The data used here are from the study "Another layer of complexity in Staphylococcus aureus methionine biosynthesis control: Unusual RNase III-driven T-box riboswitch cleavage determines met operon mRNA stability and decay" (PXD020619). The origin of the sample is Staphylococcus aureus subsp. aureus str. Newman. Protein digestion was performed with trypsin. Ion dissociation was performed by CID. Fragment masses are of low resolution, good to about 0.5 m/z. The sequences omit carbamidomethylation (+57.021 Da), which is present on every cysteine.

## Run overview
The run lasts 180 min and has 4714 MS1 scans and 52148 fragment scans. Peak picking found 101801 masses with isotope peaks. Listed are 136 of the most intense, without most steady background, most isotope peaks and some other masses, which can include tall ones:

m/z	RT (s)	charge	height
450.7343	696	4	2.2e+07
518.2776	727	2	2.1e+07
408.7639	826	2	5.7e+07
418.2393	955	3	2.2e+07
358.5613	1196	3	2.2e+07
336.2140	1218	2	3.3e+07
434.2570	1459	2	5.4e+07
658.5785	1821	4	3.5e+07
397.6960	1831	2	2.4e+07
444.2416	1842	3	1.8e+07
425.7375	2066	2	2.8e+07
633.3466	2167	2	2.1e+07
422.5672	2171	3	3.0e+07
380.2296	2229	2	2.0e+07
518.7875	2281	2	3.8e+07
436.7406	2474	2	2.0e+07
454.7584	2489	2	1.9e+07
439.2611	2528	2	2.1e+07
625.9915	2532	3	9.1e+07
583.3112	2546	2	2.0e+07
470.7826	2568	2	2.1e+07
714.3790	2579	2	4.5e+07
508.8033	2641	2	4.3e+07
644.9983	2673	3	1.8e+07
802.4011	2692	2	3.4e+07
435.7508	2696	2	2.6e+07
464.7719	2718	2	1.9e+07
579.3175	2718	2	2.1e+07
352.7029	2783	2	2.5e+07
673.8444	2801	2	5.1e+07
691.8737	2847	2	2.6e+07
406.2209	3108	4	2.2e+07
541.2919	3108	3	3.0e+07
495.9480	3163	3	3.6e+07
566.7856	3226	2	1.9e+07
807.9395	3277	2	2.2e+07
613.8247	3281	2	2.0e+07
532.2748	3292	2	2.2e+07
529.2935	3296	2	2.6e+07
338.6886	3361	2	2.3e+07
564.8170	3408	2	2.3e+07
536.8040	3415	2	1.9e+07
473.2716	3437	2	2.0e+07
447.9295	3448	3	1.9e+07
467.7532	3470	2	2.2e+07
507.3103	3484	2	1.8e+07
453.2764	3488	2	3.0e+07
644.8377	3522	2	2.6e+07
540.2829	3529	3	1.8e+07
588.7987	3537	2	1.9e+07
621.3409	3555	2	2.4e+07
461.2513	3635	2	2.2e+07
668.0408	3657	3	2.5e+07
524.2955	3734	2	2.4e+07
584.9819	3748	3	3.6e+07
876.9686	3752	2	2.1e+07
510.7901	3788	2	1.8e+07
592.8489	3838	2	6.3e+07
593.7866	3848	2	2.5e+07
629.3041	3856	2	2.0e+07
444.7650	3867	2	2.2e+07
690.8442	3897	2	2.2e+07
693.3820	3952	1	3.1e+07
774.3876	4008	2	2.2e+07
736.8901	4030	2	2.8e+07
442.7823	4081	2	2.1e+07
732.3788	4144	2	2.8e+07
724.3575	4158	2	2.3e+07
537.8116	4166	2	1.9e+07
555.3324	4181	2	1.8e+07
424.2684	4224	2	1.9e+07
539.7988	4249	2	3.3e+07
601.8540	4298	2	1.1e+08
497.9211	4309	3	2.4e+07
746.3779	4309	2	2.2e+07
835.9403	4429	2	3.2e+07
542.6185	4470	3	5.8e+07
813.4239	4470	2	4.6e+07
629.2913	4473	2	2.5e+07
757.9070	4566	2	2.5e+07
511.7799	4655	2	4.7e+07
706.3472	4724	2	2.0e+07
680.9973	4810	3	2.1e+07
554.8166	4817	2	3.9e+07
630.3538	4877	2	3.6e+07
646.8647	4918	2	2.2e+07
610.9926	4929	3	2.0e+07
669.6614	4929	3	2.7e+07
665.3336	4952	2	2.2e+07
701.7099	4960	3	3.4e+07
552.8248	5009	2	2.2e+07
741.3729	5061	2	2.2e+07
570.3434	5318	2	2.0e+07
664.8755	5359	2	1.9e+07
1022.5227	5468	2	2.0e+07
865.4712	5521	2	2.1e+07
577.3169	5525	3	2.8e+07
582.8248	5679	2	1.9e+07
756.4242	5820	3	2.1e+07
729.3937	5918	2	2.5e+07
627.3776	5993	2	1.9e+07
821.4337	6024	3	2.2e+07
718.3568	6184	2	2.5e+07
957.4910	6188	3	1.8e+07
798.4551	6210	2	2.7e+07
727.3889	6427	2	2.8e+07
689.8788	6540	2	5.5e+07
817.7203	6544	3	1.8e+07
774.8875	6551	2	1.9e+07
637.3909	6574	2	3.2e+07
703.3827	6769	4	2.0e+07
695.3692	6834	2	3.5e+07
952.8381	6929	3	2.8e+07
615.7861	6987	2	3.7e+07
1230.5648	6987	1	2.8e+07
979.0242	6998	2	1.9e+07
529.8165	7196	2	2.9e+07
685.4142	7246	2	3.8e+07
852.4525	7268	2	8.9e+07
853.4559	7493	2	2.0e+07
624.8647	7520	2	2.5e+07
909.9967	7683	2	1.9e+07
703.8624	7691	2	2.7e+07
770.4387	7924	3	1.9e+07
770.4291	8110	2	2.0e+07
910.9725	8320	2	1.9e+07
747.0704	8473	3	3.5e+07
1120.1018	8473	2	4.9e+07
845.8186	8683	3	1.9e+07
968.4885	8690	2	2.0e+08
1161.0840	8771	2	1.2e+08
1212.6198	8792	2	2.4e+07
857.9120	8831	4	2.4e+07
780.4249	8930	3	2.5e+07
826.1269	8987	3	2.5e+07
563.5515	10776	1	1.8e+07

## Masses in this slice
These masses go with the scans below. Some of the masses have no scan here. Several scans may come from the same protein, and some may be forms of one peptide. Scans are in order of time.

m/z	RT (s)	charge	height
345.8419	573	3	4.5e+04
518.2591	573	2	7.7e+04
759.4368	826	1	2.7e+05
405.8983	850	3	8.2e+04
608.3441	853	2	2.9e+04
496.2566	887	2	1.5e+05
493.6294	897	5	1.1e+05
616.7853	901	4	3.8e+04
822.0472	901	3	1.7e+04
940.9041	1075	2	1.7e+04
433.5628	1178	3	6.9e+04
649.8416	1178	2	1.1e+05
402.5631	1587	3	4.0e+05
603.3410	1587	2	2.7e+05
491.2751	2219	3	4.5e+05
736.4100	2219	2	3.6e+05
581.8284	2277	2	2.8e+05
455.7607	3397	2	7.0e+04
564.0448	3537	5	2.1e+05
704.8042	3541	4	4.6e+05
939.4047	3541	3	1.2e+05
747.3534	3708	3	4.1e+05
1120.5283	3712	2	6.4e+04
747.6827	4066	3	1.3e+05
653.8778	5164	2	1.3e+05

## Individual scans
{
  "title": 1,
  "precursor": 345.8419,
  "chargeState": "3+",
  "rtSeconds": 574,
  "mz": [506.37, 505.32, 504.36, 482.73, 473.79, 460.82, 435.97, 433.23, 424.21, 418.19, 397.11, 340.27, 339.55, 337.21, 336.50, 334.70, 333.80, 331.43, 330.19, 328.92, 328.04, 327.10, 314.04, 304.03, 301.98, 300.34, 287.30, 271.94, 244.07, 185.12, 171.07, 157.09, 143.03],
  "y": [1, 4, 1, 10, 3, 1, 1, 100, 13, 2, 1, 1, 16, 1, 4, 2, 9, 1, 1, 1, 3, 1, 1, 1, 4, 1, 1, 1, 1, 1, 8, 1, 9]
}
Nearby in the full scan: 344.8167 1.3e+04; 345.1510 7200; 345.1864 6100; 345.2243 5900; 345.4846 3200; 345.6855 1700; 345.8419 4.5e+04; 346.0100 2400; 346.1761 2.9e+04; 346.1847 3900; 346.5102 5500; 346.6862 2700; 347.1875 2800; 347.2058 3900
Rank 1: AVTHTEYSK
Match probability: 0.95
Next best: none
Protein: Uncharacterized protein (NWMN_0585, A0A0H3KET4)
Peak annotations: a2 (143.03) | b2 (171.07) | y7-H2O²⁺ (424.21) | y7²⁺ (433.23) | y8-H2O²⁺ (473.79) | y8²⁺ (482.73)

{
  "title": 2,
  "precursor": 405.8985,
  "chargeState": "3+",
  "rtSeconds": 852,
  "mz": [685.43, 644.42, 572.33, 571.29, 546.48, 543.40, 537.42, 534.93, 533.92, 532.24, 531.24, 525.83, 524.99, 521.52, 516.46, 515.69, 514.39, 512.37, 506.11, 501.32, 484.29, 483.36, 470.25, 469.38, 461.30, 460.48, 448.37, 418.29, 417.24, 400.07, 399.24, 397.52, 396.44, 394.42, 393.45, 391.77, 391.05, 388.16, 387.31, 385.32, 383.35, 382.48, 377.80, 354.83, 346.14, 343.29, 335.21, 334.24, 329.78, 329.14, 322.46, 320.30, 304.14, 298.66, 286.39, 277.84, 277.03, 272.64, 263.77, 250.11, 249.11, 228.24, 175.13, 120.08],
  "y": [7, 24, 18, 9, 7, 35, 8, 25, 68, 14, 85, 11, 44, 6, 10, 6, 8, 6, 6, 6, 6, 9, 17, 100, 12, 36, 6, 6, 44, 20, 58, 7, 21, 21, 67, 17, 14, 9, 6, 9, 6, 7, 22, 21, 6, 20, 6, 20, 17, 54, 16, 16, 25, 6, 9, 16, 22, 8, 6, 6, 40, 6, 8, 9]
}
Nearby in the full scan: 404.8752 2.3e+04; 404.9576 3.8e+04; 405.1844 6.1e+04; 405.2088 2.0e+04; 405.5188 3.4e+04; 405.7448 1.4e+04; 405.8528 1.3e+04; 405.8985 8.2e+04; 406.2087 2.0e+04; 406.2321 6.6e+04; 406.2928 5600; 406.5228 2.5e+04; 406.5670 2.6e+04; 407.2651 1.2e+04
Rank 1: RKDTALNIER
Match probability: 0.99
Next best: none
Protein: Uncharacterized protein (NWMN_2558, A0A0H3KFD5)
Peak annotations: y1 (175.13) | y2 (304.14) | b6-H2O²⁺ (334.24) | b6²⁺ (343.29) | y3 (417.24) | y3+i (418.29) | b4 (501.32) | y4 (531.24) | y4+i (532.24) | b5 (572.33) | y5 (644.42) | b6 (685.43)

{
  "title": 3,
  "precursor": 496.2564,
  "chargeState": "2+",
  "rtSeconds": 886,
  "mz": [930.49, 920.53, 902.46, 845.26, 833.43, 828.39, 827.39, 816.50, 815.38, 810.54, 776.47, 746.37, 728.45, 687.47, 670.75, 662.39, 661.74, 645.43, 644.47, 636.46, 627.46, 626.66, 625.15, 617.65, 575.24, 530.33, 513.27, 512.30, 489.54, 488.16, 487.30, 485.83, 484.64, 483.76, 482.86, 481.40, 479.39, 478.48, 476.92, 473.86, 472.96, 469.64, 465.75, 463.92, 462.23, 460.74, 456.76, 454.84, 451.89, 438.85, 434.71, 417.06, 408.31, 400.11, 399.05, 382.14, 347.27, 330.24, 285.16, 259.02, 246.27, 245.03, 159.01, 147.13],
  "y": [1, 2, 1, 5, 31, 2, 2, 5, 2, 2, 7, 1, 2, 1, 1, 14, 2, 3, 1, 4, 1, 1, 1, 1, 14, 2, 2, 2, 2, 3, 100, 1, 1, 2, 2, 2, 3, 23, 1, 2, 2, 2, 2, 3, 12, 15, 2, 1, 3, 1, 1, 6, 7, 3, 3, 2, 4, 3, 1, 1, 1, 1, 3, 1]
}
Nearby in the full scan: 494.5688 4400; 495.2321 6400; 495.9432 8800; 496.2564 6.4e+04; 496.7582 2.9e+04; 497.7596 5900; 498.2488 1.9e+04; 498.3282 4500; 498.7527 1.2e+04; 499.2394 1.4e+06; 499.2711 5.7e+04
Rank 1: ASGNSIDTVK
Match probability: 0.99
Next best: none
Protein: Uncharacterized protein (NWMN_0585, A0A0H3KET4)
Peak annotations: b2 (159.01) | y3 (347.27) | b5-H2O (399.05) | b5 (417.06) | y9²⁺ (460.74) | y4 (462.23) | parent-H2O²⁺ (487.30) | y5 (575.24) | y6 (662.39) | y7 (776.47) | y8-NH3 (816.50) | y8 (833.43) | b9 (845.26)

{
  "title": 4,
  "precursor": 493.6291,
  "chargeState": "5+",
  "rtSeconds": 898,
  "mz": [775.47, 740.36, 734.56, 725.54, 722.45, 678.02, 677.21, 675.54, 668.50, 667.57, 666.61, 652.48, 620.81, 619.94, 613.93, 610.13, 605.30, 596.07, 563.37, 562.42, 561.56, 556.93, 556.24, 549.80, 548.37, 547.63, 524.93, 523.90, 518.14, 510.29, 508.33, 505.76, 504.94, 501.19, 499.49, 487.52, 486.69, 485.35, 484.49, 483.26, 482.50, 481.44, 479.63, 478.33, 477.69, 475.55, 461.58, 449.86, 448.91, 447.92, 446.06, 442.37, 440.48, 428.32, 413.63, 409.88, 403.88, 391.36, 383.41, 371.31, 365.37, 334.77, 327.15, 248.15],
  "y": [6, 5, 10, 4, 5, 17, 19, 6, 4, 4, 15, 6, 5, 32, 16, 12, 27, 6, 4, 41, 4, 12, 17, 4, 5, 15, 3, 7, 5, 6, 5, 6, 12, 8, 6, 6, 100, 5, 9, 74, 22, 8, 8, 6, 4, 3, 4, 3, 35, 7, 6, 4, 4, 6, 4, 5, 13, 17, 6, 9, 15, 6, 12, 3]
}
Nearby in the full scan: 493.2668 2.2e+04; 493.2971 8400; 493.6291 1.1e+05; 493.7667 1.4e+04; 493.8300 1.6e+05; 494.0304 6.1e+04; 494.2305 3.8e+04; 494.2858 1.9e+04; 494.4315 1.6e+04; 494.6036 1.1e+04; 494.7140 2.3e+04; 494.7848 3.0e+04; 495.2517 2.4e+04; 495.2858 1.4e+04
Rank 1: ARAESHLENDDDNTDIHRAER
Match probability: 0.99
Next best: none
Protein: ATP synthase epsilon chain (atpC, A6QIU6)
Peak annotations: y6²⁺ (391.36) | b4 (428.32) | y7²⁺ (448.91) | y12³⁺ (486.69) | b9²⁺ (504.94) | b10²⁺ (562.42) | y10²⁺ (613.93) | b11²⁺ (619.94) | b12²⁺ (677.21) | b13²⁺ (734.56)

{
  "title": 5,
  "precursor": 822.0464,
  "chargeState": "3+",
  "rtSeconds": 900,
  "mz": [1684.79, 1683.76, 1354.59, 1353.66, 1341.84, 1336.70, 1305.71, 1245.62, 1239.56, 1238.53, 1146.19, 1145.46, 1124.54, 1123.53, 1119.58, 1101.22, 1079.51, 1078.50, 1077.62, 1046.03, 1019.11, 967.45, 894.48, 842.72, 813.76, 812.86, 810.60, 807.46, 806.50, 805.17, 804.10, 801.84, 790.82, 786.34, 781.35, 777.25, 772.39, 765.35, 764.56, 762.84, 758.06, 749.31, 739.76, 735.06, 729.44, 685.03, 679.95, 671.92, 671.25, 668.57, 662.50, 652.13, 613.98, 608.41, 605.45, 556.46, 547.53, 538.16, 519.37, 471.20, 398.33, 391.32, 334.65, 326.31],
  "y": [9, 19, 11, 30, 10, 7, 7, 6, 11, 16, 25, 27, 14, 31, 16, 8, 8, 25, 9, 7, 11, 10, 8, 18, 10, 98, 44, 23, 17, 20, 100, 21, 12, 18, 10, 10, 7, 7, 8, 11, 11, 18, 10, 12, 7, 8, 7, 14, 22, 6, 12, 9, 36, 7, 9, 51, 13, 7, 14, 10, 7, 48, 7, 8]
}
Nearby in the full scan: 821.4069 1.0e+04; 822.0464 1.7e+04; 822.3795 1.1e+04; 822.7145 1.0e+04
Rank 1: ARAESHLENDDDNTDIHRAER
Match probability: 0.99
Next best: none
Protein: ATP synthase epsilon chain (atpC, A6QIU6)
Peak annotations: y5²⁺ (334.65) | y6²⁺ (391.32) | y9²⁺ (556.46) | y10²⁺ (613.98) | b6 (652.13) | y11-H2O²⁺ (662.50) | y11²⁺ (671.25) | y17³⁺ (679.95) | y6-NH3 (764.56) | y6 (781.35) | y13²⁺ (786.34) | b15²⁺ (842.72) | b8 (894.48) | b17²⁺ (967.45) | y17²⁺ (1019.11) | b10 (1123.53) | b10+i (1124.54) | b20²⁺ (1145.46) | b11 (1238.53) | b11+i (1239.56) | b12-NH3 (1336.70) | y11 (1341.84) | b12 (1353.66) | b12+i (1354.59) | b15 (1683.76) | b15+i (1684.79)

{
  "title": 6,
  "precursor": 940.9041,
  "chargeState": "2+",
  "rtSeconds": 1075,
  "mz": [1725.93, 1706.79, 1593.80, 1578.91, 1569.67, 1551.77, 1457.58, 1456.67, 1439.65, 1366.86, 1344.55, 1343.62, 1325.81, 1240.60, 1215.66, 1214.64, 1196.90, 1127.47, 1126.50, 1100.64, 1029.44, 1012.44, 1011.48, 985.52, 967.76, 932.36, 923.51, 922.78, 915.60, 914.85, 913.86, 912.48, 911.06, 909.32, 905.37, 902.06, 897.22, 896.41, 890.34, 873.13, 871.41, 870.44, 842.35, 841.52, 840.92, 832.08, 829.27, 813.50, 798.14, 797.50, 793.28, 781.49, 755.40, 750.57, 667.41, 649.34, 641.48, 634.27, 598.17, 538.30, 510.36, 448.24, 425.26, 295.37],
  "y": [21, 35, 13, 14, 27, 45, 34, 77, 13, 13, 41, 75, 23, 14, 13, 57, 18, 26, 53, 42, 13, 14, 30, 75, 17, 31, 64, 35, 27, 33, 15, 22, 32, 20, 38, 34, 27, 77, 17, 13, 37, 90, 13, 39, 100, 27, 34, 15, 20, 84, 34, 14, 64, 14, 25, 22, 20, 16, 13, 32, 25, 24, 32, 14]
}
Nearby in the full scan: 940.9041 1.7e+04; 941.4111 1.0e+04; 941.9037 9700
Rank 1: AESHLENDDDNTDIHR
Match probability: 0.99
Next best: none
Protein: ATP synthase epsilon chain (atpC, A6QIU6)
Peak annotations: b4 or y3 (425.26) | a5 (510.36) | b5 (538.30) | y5 (641.48) | b6-H2O (649.34) | b6 (667.41) | y6 (755.40) | b7 (781.49) | y13²⁺ (797.50) | y14-H2O²⁺ (832.08) | y14²⁺ (840.92) | y7 (870.44) | y7+i (871.41) | b8 (896.41) | b8+i (897.22) | y15²⁺ (905.37) | y8 (985.52) | b9 (1011.48) | b9+i (1012.44) | y9 (1100.64) | b10 (1126.50) | b10+i (1127.47) | y10 (1214.64) | y10+i (1215.66) | b11 (1240.60) | y11 (1343.62) | y11+i (1344.55) | y12-NH3 or b13-NH3 (1439.65) | y12 (1456.67) | y12+i (1457.58) | b14 (1569.67) | y13 (1593.80) | b15 (1706.79)

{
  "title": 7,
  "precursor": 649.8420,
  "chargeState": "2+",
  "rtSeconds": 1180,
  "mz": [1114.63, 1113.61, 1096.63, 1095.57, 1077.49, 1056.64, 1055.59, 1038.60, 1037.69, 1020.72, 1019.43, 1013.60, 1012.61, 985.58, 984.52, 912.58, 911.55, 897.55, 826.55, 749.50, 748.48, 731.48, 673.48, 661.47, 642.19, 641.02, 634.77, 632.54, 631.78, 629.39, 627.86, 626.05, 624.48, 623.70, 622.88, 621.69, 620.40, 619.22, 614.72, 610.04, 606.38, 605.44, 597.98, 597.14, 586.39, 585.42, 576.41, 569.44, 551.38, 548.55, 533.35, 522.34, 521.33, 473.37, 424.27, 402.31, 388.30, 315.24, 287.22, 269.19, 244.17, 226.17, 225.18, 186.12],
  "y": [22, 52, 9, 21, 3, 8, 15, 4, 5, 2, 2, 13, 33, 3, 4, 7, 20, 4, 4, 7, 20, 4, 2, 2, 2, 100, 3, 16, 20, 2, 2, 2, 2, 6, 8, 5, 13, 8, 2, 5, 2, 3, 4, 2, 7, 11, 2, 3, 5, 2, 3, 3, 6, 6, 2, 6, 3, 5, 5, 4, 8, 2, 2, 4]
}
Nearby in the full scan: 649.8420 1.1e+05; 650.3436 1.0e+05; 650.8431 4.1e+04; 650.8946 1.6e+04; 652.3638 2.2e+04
Rank 1: GKTTYQFASAPK
Match probability: 0.99
Next best: none
Protein: Uncharacterized protein (NWMN_0585, A0A0H3KET4)
Peak annotations: b2 (186.12) | y2-H2O (226.17) | y2 (244.17) | b3-H2O (269.19) | b3 (287.22) | y3 (315.24) | b4 (388.30) | y4 (402.31) | y5 (473.37) | b5-H2O (533.35) | b5 (551.38) | y6 (620.40) | parent-H2O²⁺ (641.02) | b6-H2O (661.47) | y7-NH3 (731.48) | y7 (748.48) | y7+i (749.50) | b7 (826.55) | b8 (897.55) | y8 (911.55) | y8+i (912.58) | b9 (984.52) | b9+i (985.58) | y9 (1012.61) | y9+i (1013.60) | b10 (1055.59) | b10+i (1056.64) | y10-H2O (1095.57) | y10 (1113.61) | y10+i (1114.63)

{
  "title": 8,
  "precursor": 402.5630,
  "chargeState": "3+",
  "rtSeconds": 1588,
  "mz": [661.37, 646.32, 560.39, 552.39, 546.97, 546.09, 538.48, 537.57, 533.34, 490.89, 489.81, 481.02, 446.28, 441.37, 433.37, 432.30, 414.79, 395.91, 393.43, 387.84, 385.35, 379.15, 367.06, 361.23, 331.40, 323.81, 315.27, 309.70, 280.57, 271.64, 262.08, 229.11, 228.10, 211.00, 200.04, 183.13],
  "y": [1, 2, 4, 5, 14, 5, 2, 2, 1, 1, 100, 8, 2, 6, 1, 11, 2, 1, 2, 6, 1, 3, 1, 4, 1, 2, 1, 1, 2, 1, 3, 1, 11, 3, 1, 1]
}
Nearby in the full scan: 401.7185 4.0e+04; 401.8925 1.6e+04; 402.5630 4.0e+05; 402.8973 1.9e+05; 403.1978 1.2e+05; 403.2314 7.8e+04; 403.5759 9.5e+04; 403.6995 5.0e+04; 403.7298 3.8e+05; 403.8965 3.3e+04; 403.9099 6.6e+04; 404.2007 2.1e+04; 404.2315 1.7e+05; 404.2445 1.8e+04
Rank 1: INPHALQAVSR
Match probability: 0.99
Next best: none
Protein: Uncharacterized protein (NWMN_2558, A0A0H3KFD5)
Peak annotations: b2 (228.10) | y2 (262.08) | y3 (361.23) | b7²⁺ (387.84) | y4 (432.30) | y4+i (433.37) | y8²⁺ (441.37) | y9²⁺ (489.81) | y10²⁺ (546.97) | y5 (560.39)

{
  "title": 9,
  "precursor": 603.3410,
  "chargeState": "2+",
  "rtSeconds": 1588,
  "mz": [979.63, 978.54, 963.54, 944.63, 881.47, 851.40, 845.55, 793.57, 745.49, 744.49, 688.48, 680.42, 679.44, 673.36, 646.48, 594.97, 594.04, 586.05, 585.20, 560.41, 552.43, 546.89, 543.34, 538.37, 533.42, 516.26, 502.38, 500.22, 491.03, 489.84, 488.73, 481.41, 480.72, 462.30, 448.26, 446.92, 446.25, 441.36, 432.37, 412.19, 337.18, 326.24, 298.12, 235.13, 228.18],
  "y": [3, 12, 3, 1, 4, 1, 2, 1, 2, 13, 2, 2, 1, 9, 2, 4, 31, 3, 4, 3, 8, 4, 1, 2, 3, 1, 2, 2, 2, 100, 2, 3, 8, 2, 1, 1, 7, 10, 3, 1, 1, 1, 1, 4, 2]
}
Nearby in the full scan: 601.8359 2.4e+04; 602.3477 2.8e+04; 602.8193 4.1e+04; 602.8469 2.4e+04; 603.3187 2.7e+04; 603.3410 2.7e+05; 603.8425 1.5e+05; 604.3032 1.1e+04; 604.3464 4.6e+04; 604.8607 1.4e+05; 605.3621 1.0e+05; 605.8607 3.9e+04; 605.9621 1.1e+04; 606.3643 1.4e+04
Same neutral mass as scan 8, in a different charge state and at about the same time. The peaks in common include scan 8's y4, y5, y8²⁺, y9²⁺ and y10²⁺.
Rank 1: INPHALQAVSR
Match probability: 0.99
Next best: none
Protein: Uncharacterized protein (NWMN_2558, A0A0H3KFD5)
Peak annotations: y4 (432.37) | y8²⁺ (441.36) | y9²⁺ (489.84) | b5 (533.42) | y10²⁺ (546.89) | y5 (560.41) | parent-H2O²⁺ (594.04) | y6 (673.36) | y7 (744.49) | y7+i (745.49) | y8 (881.47) | y9 (978.54) | y9+i (979.63)

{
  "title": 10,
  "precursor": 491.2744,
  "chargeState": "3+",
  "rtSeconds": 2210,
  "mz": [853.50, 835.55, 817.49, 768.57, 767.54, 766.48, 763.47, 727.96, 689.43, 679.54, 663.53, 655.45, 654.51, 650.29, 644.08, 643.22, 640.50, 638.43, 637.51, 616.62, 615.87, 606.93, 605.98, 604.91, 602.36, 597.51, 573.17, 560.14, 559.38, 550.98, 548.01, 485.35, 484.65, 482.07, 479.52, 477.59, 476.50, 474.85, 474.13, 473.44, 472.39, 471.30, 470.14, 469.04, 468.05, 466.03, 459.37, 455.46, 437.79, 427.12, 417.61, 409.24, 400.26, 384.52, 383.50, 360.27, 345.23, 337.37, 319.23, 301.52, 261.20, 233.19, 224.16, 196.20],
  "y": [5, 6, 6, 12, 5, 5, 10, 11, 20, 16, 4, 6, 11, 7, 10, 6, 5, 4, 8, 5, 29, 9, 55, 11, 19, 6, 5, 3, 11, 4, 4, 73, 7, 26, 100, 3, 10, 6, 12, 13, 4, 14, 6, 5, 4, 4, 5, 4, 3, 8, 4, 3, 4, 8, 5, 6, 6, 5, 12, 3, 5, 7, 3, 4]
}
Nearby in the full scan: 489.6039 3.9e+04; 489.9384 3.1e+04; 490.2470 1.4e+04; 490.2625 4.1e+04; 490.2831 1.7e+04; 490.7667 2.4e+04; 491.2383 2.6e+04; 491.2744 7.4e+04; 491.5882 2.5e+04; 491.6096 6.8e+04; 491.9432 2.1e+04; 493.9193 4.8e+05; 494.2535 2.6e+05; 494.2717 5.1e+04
Rank 1: QLIKGDQSLENVK
Match probability: 0.99
Next best: none
Protein: Uncharacterized protein (NWMN_0585, A0A0H3KET4)
Peak annotations: b2-H2O (224.16) | b6-H2O²⁺ (319.23) | y6²⁺ (345.23) | y3 (360.27) | y7²⁺ (409.24) | y4-H2O (471.30) | y4-H2O+i (472.39) | parent-H2O³⁺ (485.35) | y10²⁺ (559.38) | y5 (602.36) | b11-H2O²⁺ (604.91) | y11²⁺ (615.87) | b12-H2O²⁺ (654.51) | y6 (689.43) | y7 (817.49)

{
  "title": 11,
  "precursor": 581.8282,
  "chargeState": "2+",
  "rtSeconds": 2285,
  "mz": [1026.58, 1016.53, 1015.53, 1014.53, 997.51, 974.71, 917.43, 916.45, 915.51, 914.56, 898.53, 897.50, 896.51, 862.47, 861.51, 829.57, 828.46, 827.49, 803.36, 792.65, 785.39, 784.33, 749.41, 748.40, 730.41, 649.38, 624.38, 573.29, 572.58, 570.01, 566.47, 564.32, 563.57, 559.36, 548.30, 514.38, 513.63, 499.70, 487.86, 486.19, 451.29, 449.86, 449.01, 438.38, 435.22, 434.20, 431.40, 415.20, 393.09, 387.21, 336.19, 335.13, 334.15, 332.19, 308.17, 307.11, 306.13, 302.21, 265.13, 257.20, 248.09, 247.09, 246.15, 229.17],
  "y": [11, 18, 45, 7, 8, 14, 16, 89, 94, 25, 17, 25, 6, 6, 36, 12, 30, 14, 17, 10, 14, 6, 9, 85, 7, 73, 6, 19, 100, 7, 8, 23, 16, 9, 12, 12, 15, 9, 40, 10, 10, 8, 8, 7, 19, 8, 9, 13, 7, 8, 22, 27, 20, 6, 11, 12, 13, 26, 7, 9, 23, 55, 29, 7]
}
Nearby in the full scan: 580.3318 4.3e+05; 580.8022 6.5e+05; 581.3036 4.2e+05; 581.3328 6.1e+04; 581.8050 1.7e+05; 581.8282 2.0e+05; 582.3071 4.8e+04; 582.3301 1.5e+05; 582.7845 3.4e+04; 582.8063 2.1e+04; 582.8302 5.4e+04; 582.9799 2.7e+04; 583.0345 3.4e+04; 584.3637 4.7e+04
Rank 1: GMLLVTTDGKK
Match probability: 0.99
Next best: none
Protein: Uncharacterized protein (NWMN_0585, A0A0H3KET4)
Peak annotations: y2-H2O (257.20) | b3 (302.21) | y3 (332.19) | a4 (387.21) | b4 (415.20) | y8²⁺ (431.40) | y9²⁺ (487.86) | b5 (514.38) | y5 (548.30) | parent-H2O²⁺ (572.58) | y6 (649.38) | y7-H2O (730.41) | y7 (748.40) | y7+i (749.41) | y8 (861.51) | y8+i (862.47) | y9 (974.71)

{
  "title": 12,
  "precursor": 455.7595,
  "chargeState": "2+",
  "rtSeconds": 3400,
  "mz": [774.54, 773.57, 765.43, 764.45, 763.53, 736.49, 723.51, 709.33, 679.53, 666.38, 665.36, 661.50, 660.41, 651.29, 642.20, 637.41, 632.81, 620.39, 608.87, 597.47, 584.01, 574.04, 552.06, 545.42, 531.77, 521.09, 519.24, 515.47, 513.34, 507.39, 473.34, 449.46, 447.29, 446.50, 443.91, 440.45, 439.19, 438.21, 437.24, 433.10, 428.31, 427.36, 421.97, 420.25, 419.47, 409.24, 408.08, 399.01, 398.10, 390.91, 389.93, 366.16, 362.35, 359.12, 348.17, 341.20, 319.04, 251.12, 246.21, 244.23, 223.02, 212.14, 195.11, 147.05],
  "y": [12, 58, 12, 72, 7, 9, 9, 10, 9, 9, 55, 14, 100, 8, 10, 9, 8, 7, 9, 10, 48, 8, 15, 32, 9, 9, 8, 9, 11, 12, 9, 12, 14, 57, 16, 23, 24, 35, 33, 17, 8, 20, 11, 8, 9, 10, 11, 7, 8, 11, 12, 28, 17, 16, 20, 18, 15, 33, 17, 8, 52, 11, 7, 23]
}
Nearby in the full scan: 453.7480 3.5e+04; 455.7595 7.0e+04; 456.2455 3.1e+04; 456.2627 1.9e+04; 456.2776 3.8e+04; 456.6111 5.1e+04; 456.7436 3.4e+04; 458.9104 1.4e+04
Rank 1: HIDWLVK
Match probability: 0.99
Next best: none
Protein: UDP-N-acetylglucosamine--peptide N-acetylglucosaminyltransferase GtfA subunit (gtfA, A0A0H3KAU8)
Peak annotations: y1 (147.05) | y2 (246.21) | b2 (251.12) | b3-H2O (348.17) | b3 (366.16) | parent-H2O²⁺ (446.50) | y4 (545.42) | y5 (660.41) | y5+i (661.50) | b5 (665.36) | b5+i (666.38) | b6 (764.45) | b6+i (765.43) | y6 (773.57) | y6+i (774.54)

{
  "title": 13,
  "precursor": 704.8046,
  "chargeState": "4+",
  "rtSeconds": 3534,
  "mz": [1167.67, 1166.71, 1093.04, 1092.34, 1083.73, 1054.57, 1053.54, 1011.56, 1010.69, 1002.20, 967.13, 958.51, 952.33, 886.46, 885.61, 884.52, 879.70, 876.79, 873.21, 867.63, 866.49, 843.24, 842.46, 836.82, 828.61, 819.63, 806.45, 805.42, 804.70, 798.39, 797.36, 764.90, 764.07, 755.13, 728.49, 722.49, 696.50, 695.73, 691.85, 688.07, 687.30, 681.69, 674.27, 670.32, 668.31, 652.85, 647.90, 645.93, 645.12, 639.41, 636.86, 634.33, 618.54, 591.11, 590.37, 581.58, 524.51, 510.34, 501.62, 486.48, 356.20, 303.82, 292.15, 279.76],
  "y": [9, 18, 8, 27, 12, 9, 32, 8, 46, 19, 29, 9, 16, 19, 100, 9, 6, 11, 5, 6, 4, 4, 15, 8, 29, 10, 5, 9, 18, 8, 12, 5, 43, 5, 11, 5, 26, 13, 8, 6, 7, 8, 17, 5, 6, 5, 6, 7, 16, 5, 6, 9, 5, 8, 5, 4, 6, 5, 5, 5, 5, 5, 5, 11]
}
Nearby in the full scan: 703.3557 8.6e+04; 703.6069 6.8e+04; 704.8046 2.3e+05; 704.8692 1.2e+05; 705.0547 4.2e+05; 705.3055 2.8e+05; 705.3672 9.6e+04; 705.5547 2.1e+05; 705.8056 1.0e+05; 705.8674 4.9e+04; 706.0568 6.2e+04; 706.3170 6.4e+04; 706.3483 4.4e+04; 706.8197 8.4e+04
Rank 1: YKNPMYSYNEDGTEHYYEFHTK
Match probability: 0.90
Next best: none
Protein: Uncharacterized protein (NWMN_0585, A0A0H3KET4)
Peak annotations: b2 (292.15) | b5 (634.33) | y15³⁺ (645.12) | y16³⁺ (674.27) | y17³⁺ (728.49) | y12²⁺ (764.07) | b6 (797.36) | y19³⁺ (804.70) | y13²⁺ (828.61) | y20³⁺ (842.46) | b7 (884.52) | y14²⁺ (885.61) | y15²⁺ (967.13) | y16²⁺ (1010.69) | y17²⁺ (1092.34)

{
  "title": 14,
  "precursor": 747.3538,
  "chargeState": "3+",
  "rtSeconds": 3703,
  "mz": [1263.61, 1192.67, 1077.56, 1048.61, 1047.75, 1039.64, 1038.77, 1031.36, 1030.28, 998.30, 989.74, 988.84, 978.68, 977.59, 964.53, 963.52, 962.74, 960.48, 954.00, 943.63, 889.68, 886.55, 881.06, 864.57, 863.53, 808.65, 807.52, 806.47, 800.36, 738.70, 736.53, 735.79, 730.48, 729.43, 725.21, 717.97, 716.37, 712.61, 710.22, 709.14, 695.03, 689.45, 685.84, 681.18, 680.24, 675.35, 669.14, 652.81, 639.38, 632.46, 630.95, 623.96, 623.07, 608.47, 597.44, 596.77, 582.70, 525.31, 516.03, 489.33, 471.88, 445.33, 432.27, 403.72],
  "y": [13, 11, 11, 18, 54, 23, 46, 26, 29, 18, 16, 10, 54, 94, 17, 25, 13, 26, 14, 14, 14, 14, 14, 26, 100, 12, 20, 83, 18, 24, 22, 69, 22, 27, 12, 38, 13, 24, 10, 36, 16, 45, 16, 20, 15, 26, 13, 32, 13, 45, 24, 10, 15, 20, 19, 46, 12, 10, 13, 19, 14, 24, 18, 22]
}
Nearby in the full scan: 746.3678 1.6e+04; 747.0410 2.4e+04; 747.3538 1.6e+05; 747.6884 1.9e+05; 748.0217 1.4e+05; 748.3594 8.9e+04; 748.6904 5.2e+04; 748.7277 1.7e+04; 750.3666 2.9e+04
Rank 1: VTHISMMYNDANGPTYQAVK
Match probability: 0.99
Next best: none
Protein: Uncharacterized protein (NWMN_0585, A0A0H3KET4)
Peak annotations: y8²⁺ (432.27) | y4 (445.33) | y9²⁺ (489.33) | b10²⁺ (596.77) | y5 (608.47) | b11²⁺ (632.46) | y12²⁺ (639.38) | b12²⁺ (689.45) | b13²⁺ (717.97) | b7 (800.36) | y7 (806.47) | y7+i (807.52) | y8 (863.53) | y8+i (864.57) | b17²⁺ (962.74) | b8 (963.52) | b8+i (964.53) | y9 (977.59) | y9+i (978.68) | b18²⁺ (998.30) | b19-H2O²⁺ (1038.77) | b19²⁺ (1047.75) | b9 (1077.56) | b10 (1192.67) | b11 (1263.61)

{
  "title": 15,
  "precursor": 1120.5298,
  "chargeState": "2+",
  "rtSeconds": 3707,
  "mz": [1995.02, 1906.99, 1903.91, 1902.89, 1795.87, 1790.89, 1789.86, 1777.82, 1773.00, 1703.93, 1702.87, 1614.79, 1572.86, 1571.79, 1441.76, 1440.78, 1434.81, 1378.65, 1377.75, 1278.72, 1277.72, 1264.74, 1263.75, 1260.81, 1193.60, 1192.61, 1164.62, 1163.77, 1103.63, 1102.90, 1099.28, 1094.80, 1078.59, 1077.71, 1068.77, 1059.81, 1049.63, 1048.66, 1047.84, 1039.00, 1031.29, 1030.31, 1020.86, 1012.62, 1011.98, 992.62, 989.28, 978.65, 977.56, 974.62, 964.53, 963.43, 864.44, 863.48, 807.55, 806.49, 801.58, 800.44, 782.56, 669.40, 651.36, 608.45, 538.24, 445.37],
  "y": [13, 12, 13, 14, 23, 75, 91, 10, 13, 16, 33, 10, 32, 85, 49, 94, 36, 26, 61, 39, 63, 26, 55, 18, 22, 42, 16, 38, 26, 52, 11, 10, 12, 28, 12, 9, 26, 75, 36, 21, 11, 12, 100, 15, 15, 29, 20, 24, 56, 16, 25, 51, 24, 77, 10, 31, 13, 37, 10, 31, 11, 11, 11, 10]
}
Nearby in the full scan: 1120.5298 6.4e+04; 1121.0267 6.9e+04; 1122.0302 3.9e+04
The same neutral mass as scan 14, at another charge and at about the same time. Shared peaks include scan 14's b10, b11, b19²⁺, y4, y5, y7, y8 and y9.
Rank 1: VTHISMMYNDANGPTYQAVK
Match probability: 0.99
Next best: none
Protein: Uncharacterized protein (NWMN_0585, A0A0H3KET4)
Peak annotations: y4 (445.37) | y5 (608.45) | b6-H2O (651.36) | b6 (669.40) | b7-H2O (782.56) | b7 (800.44) | b7+i (801.58) | y7 (806.49) | y7+i (807.55) | y8 (863.48) | y8+i (864.44) | b8 (963.43) | b8+i (964.53) | y9 (977.56) | y9+i (978.65) | y18²⁺ (1020.86) | b19²⁺ (1047.84) | y10 (1048.66) | b9 (1077.71) | b9+i (1078.59) | y11 (1163.77) | y11+i (1164.62) | b10 (1192.61) | b10+i (1193.60) | b11 (1263.75) | b11+i (1264.74) | y12 (1277.72) | y12+i (1278.72) | b12 (1377.75) | b12+i (1378.65) | b13 (1434.81) | y13 (1440.78) | y13+i (1441.76) | y14 (1571.79) | y14+i (1572.86) | b15-H2O (1614.79) | y15 (1702.87) | y15+i (1703.93) | b16-H2O (1777.82) | y16 (1789.86) | y16+i (1790.89) | b16 (1795.87) | y17 (1902.89) | y17+i (1903.91) | b17-NH3 (1906.99) | b18 (1995.02)

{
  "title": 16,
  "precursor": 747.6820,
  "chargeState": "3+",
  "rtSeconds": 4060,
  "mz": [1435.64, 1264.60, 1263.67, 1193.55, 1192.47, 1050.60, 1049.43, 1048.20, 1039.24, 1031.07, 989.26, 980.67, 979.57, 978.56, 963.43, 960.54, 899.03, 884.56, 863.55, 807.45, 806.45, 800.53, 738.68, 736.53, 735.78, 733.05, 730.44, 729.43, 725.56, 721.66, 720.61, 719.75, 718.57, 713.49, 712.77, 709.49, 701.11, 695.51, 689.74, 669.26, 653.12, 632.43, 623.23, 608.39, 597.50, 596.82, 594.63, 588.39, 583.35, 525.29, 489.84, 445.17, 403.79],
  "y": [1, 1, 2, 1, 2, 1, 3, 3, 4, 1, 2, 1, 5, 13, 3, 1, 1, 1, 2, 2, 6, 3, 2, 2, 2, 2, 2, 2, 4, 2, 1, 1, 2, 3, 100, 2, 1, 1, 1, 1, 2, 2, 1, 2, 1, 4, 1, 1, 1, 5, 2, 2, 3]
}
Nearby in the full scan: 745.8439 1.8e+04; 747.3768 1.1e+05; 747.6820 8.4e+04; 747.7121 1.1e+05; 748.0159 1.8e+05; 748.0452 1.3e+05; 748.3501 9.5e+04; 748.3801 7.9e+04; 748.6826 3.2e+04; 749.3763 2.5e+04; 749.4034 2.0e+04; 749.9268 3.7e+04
Relative to scan 15, this peptide measures about 0.98 Da heavier. The peaks in common include that scan's b7, b8, b19²⁺, y7 and y8.
Rank 1: VTHISMMYNDAN[+0.9840]GPTYQAVK
Match probability: 0.99
Next best: none
Protein: Uncharacterized protein (NWMN_0585, A0A0H3KET4)
Peak annotations: y7²⁺ (403.79) | y9²⁺ (489.84) | y10²⁺ (525.29) | b10²⁺ (596.82) | b11²⁺ (632.43) | y13-H2O²⁺ or y13-NH3²⁺ (712.77) | b7 (800.53) | y7 (806.45) | y7+i (807.45) | y8 (863.55) | b8 (963.43) | y9 (978.56) | y9+i (979.57) | b19-H2O²⁺ (1039.24) | b19²⁺ (1048.20) | y10 (1049.43) | y10+i (1050.60)

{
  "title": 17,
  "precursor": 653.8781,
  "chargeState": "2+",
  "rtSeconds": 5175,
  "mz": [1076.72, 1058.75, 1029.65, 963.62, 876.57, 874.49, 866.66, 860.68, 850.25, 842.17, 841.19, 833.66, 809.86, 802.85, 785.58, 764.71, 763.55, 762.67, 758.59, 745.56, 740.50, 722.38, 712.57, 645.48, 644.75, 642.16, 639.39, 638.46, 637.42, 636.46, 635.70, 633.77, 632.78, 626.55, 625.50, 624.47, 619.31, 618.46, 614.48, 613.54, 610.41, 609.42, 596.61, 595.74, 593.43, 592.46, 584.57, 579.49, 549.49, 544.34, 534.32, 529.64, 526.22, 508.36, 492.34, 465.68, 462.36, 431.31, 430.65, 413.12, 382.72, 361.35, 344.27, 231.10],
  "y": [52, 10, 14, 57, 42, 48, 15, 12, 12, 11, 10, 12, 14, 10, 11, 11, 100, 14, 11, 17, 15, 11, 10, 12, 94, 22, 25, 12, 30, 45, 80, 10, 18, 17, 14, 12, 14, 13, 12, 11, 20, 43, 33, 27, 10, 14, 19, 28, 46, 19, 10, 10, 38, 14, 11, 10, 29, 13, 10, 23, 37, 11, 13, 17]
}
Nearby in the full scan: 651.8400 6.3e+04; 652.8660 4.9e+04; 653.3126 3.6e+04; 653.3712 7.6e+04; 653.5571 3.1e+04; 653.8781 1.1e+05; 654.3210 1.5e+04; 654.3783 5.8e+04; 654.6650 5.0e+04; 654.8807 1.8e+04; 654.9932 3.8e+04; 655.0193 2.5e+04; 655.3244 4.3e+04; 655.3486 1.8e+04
Rank 1: TELSLLTSTTIK
Match probability: 0.99
Next best: none
Protein: Uncharacterized protein (NWMN_2558, A0A0H3KFD5)
Peak annotations: b2 (231.10) | b3 (344.27) | y3 (361.35) | y7²⁺ (382.72) | b4 (431.31) | y4 (462.36) | b5 (544.34) | y5 (549.49) | b6-H2O (639.39) | parent-H2O²⁺ (644.75) | b7-H2O (740.50) | b7 (758.59) | y7 (763.55) | y7+i (764.71) | y8 (876.57) | y9 (963.62) | b10-H2O (1029.65) | y10-H2O (1058.75) | y10 (1076.72)

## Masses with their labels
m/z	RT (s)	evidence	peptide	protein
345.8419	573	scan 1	AVTHTEYSK	Uncharacterized protein (A0A0H3KET4)
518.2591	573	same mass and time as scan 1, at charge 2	AVTHTEYSK	Uncharacterized protein (A0A0H3KET4)
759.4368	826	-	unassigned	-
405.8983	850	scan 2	RKDTALNIER	Uncharacterized protein (A0A0H3KFD5)
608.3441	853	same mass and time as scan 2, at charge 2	RKDTALNIER	Uncharacterized protein (A0A0H3KFD5)
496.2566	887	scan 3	ASGNSIDTVK	Uncharacterized protein (A0A0H3KET4)
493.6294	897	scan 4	ARAESHLENDDDNTDIHRAER	atpC
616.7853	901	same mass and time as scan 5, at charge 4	ARAESHLENDDDNTDIHRAER	atpC
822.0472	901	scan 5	ARAESHLENDDDNTDIHRAER	atpC
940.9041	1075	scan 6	AESHLENDDDNTDIHR	atpC
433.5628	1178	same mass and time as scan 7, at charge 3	GKTTYQFASAPK	Uncharacterized protein (A0A0H3KET4)
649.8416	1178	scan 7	GKTTYQFASAPK	Uncharacterized protein (A0A0H3KET4)
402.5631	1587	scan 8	INPHALQAVSR	Uncharacterized protein (A0A0H3KFD5)
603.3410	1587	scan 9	INPHALQAVSR	Uncharacterized protein (A0A0H3KFD5)
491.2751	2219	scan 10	QLIKGDQSLENVK	Uncharacterized protein (A0A0H3KET4)
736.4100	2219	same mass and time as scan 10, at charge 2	QLIKGDQSLENVK	Uncharacterized protein (A0A0H3KET4)
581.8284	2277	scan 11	GMLLVTTDGKK	Uncharacterized protein (A0A0H3KET4)
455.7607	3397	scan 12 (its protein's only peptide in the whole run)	HIDWLVK	gtfA (rests on one peptide)
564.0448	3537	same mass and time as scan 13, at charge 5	YKNPMYSYNEDGTEHYYEFHTK	Uncharacterized protein (A0A0H3KET4)
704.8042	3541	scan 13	YKNPMYSYNEDGTEHYYEFHTK	Uncharacterized protein (A0A0H3KET4)
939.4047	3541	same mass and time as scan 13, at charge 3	YKNPMYSYNEDGTEHYYEFHTK	Uncharacterized protein (A0A0H3KET4)
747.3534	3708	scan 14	VTHISMMYNDANGPTYQAVK	Uncharacterized protein (A0A0H3KET4)
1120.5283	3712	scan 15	VTHISMMYNDANGPTYQAVK	Uncharacterized protein (A0A0H3KET4)
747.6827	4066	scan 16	VTHISMMYNDAN[+0.9840]GPTYQAVK	Uncharacterized protein (A0A0H3KET4)
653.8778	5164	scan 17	TELSLLTSTTIK	Uncharacterized protein (A0A0H3KFD5)

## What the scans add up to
- Scans 1, 3, 7, 10, 11, 13, 14, 15 and 16: 7 peptides of Uncharacterized protein (NWMN_0585, A0A0H3KET4). These scans cover residues 28-50, 62-83, 85-95, 100-119, 125-133 and 144-155 of its 168 residues.
- Scans 2, 8, 9 and 17: 3 peptides of Uncharacterized protein (NWMN_2558, A0A0H3KFD5). These scans cover residues 68-77, 111-122 and 173-183 of its 203 residues.
- Scans 4, 5 and 6: 2 peptides of ATP synthase epsilon chain (atpC, A6QIU6). These scans cover residues 99-119 of its 134 residues.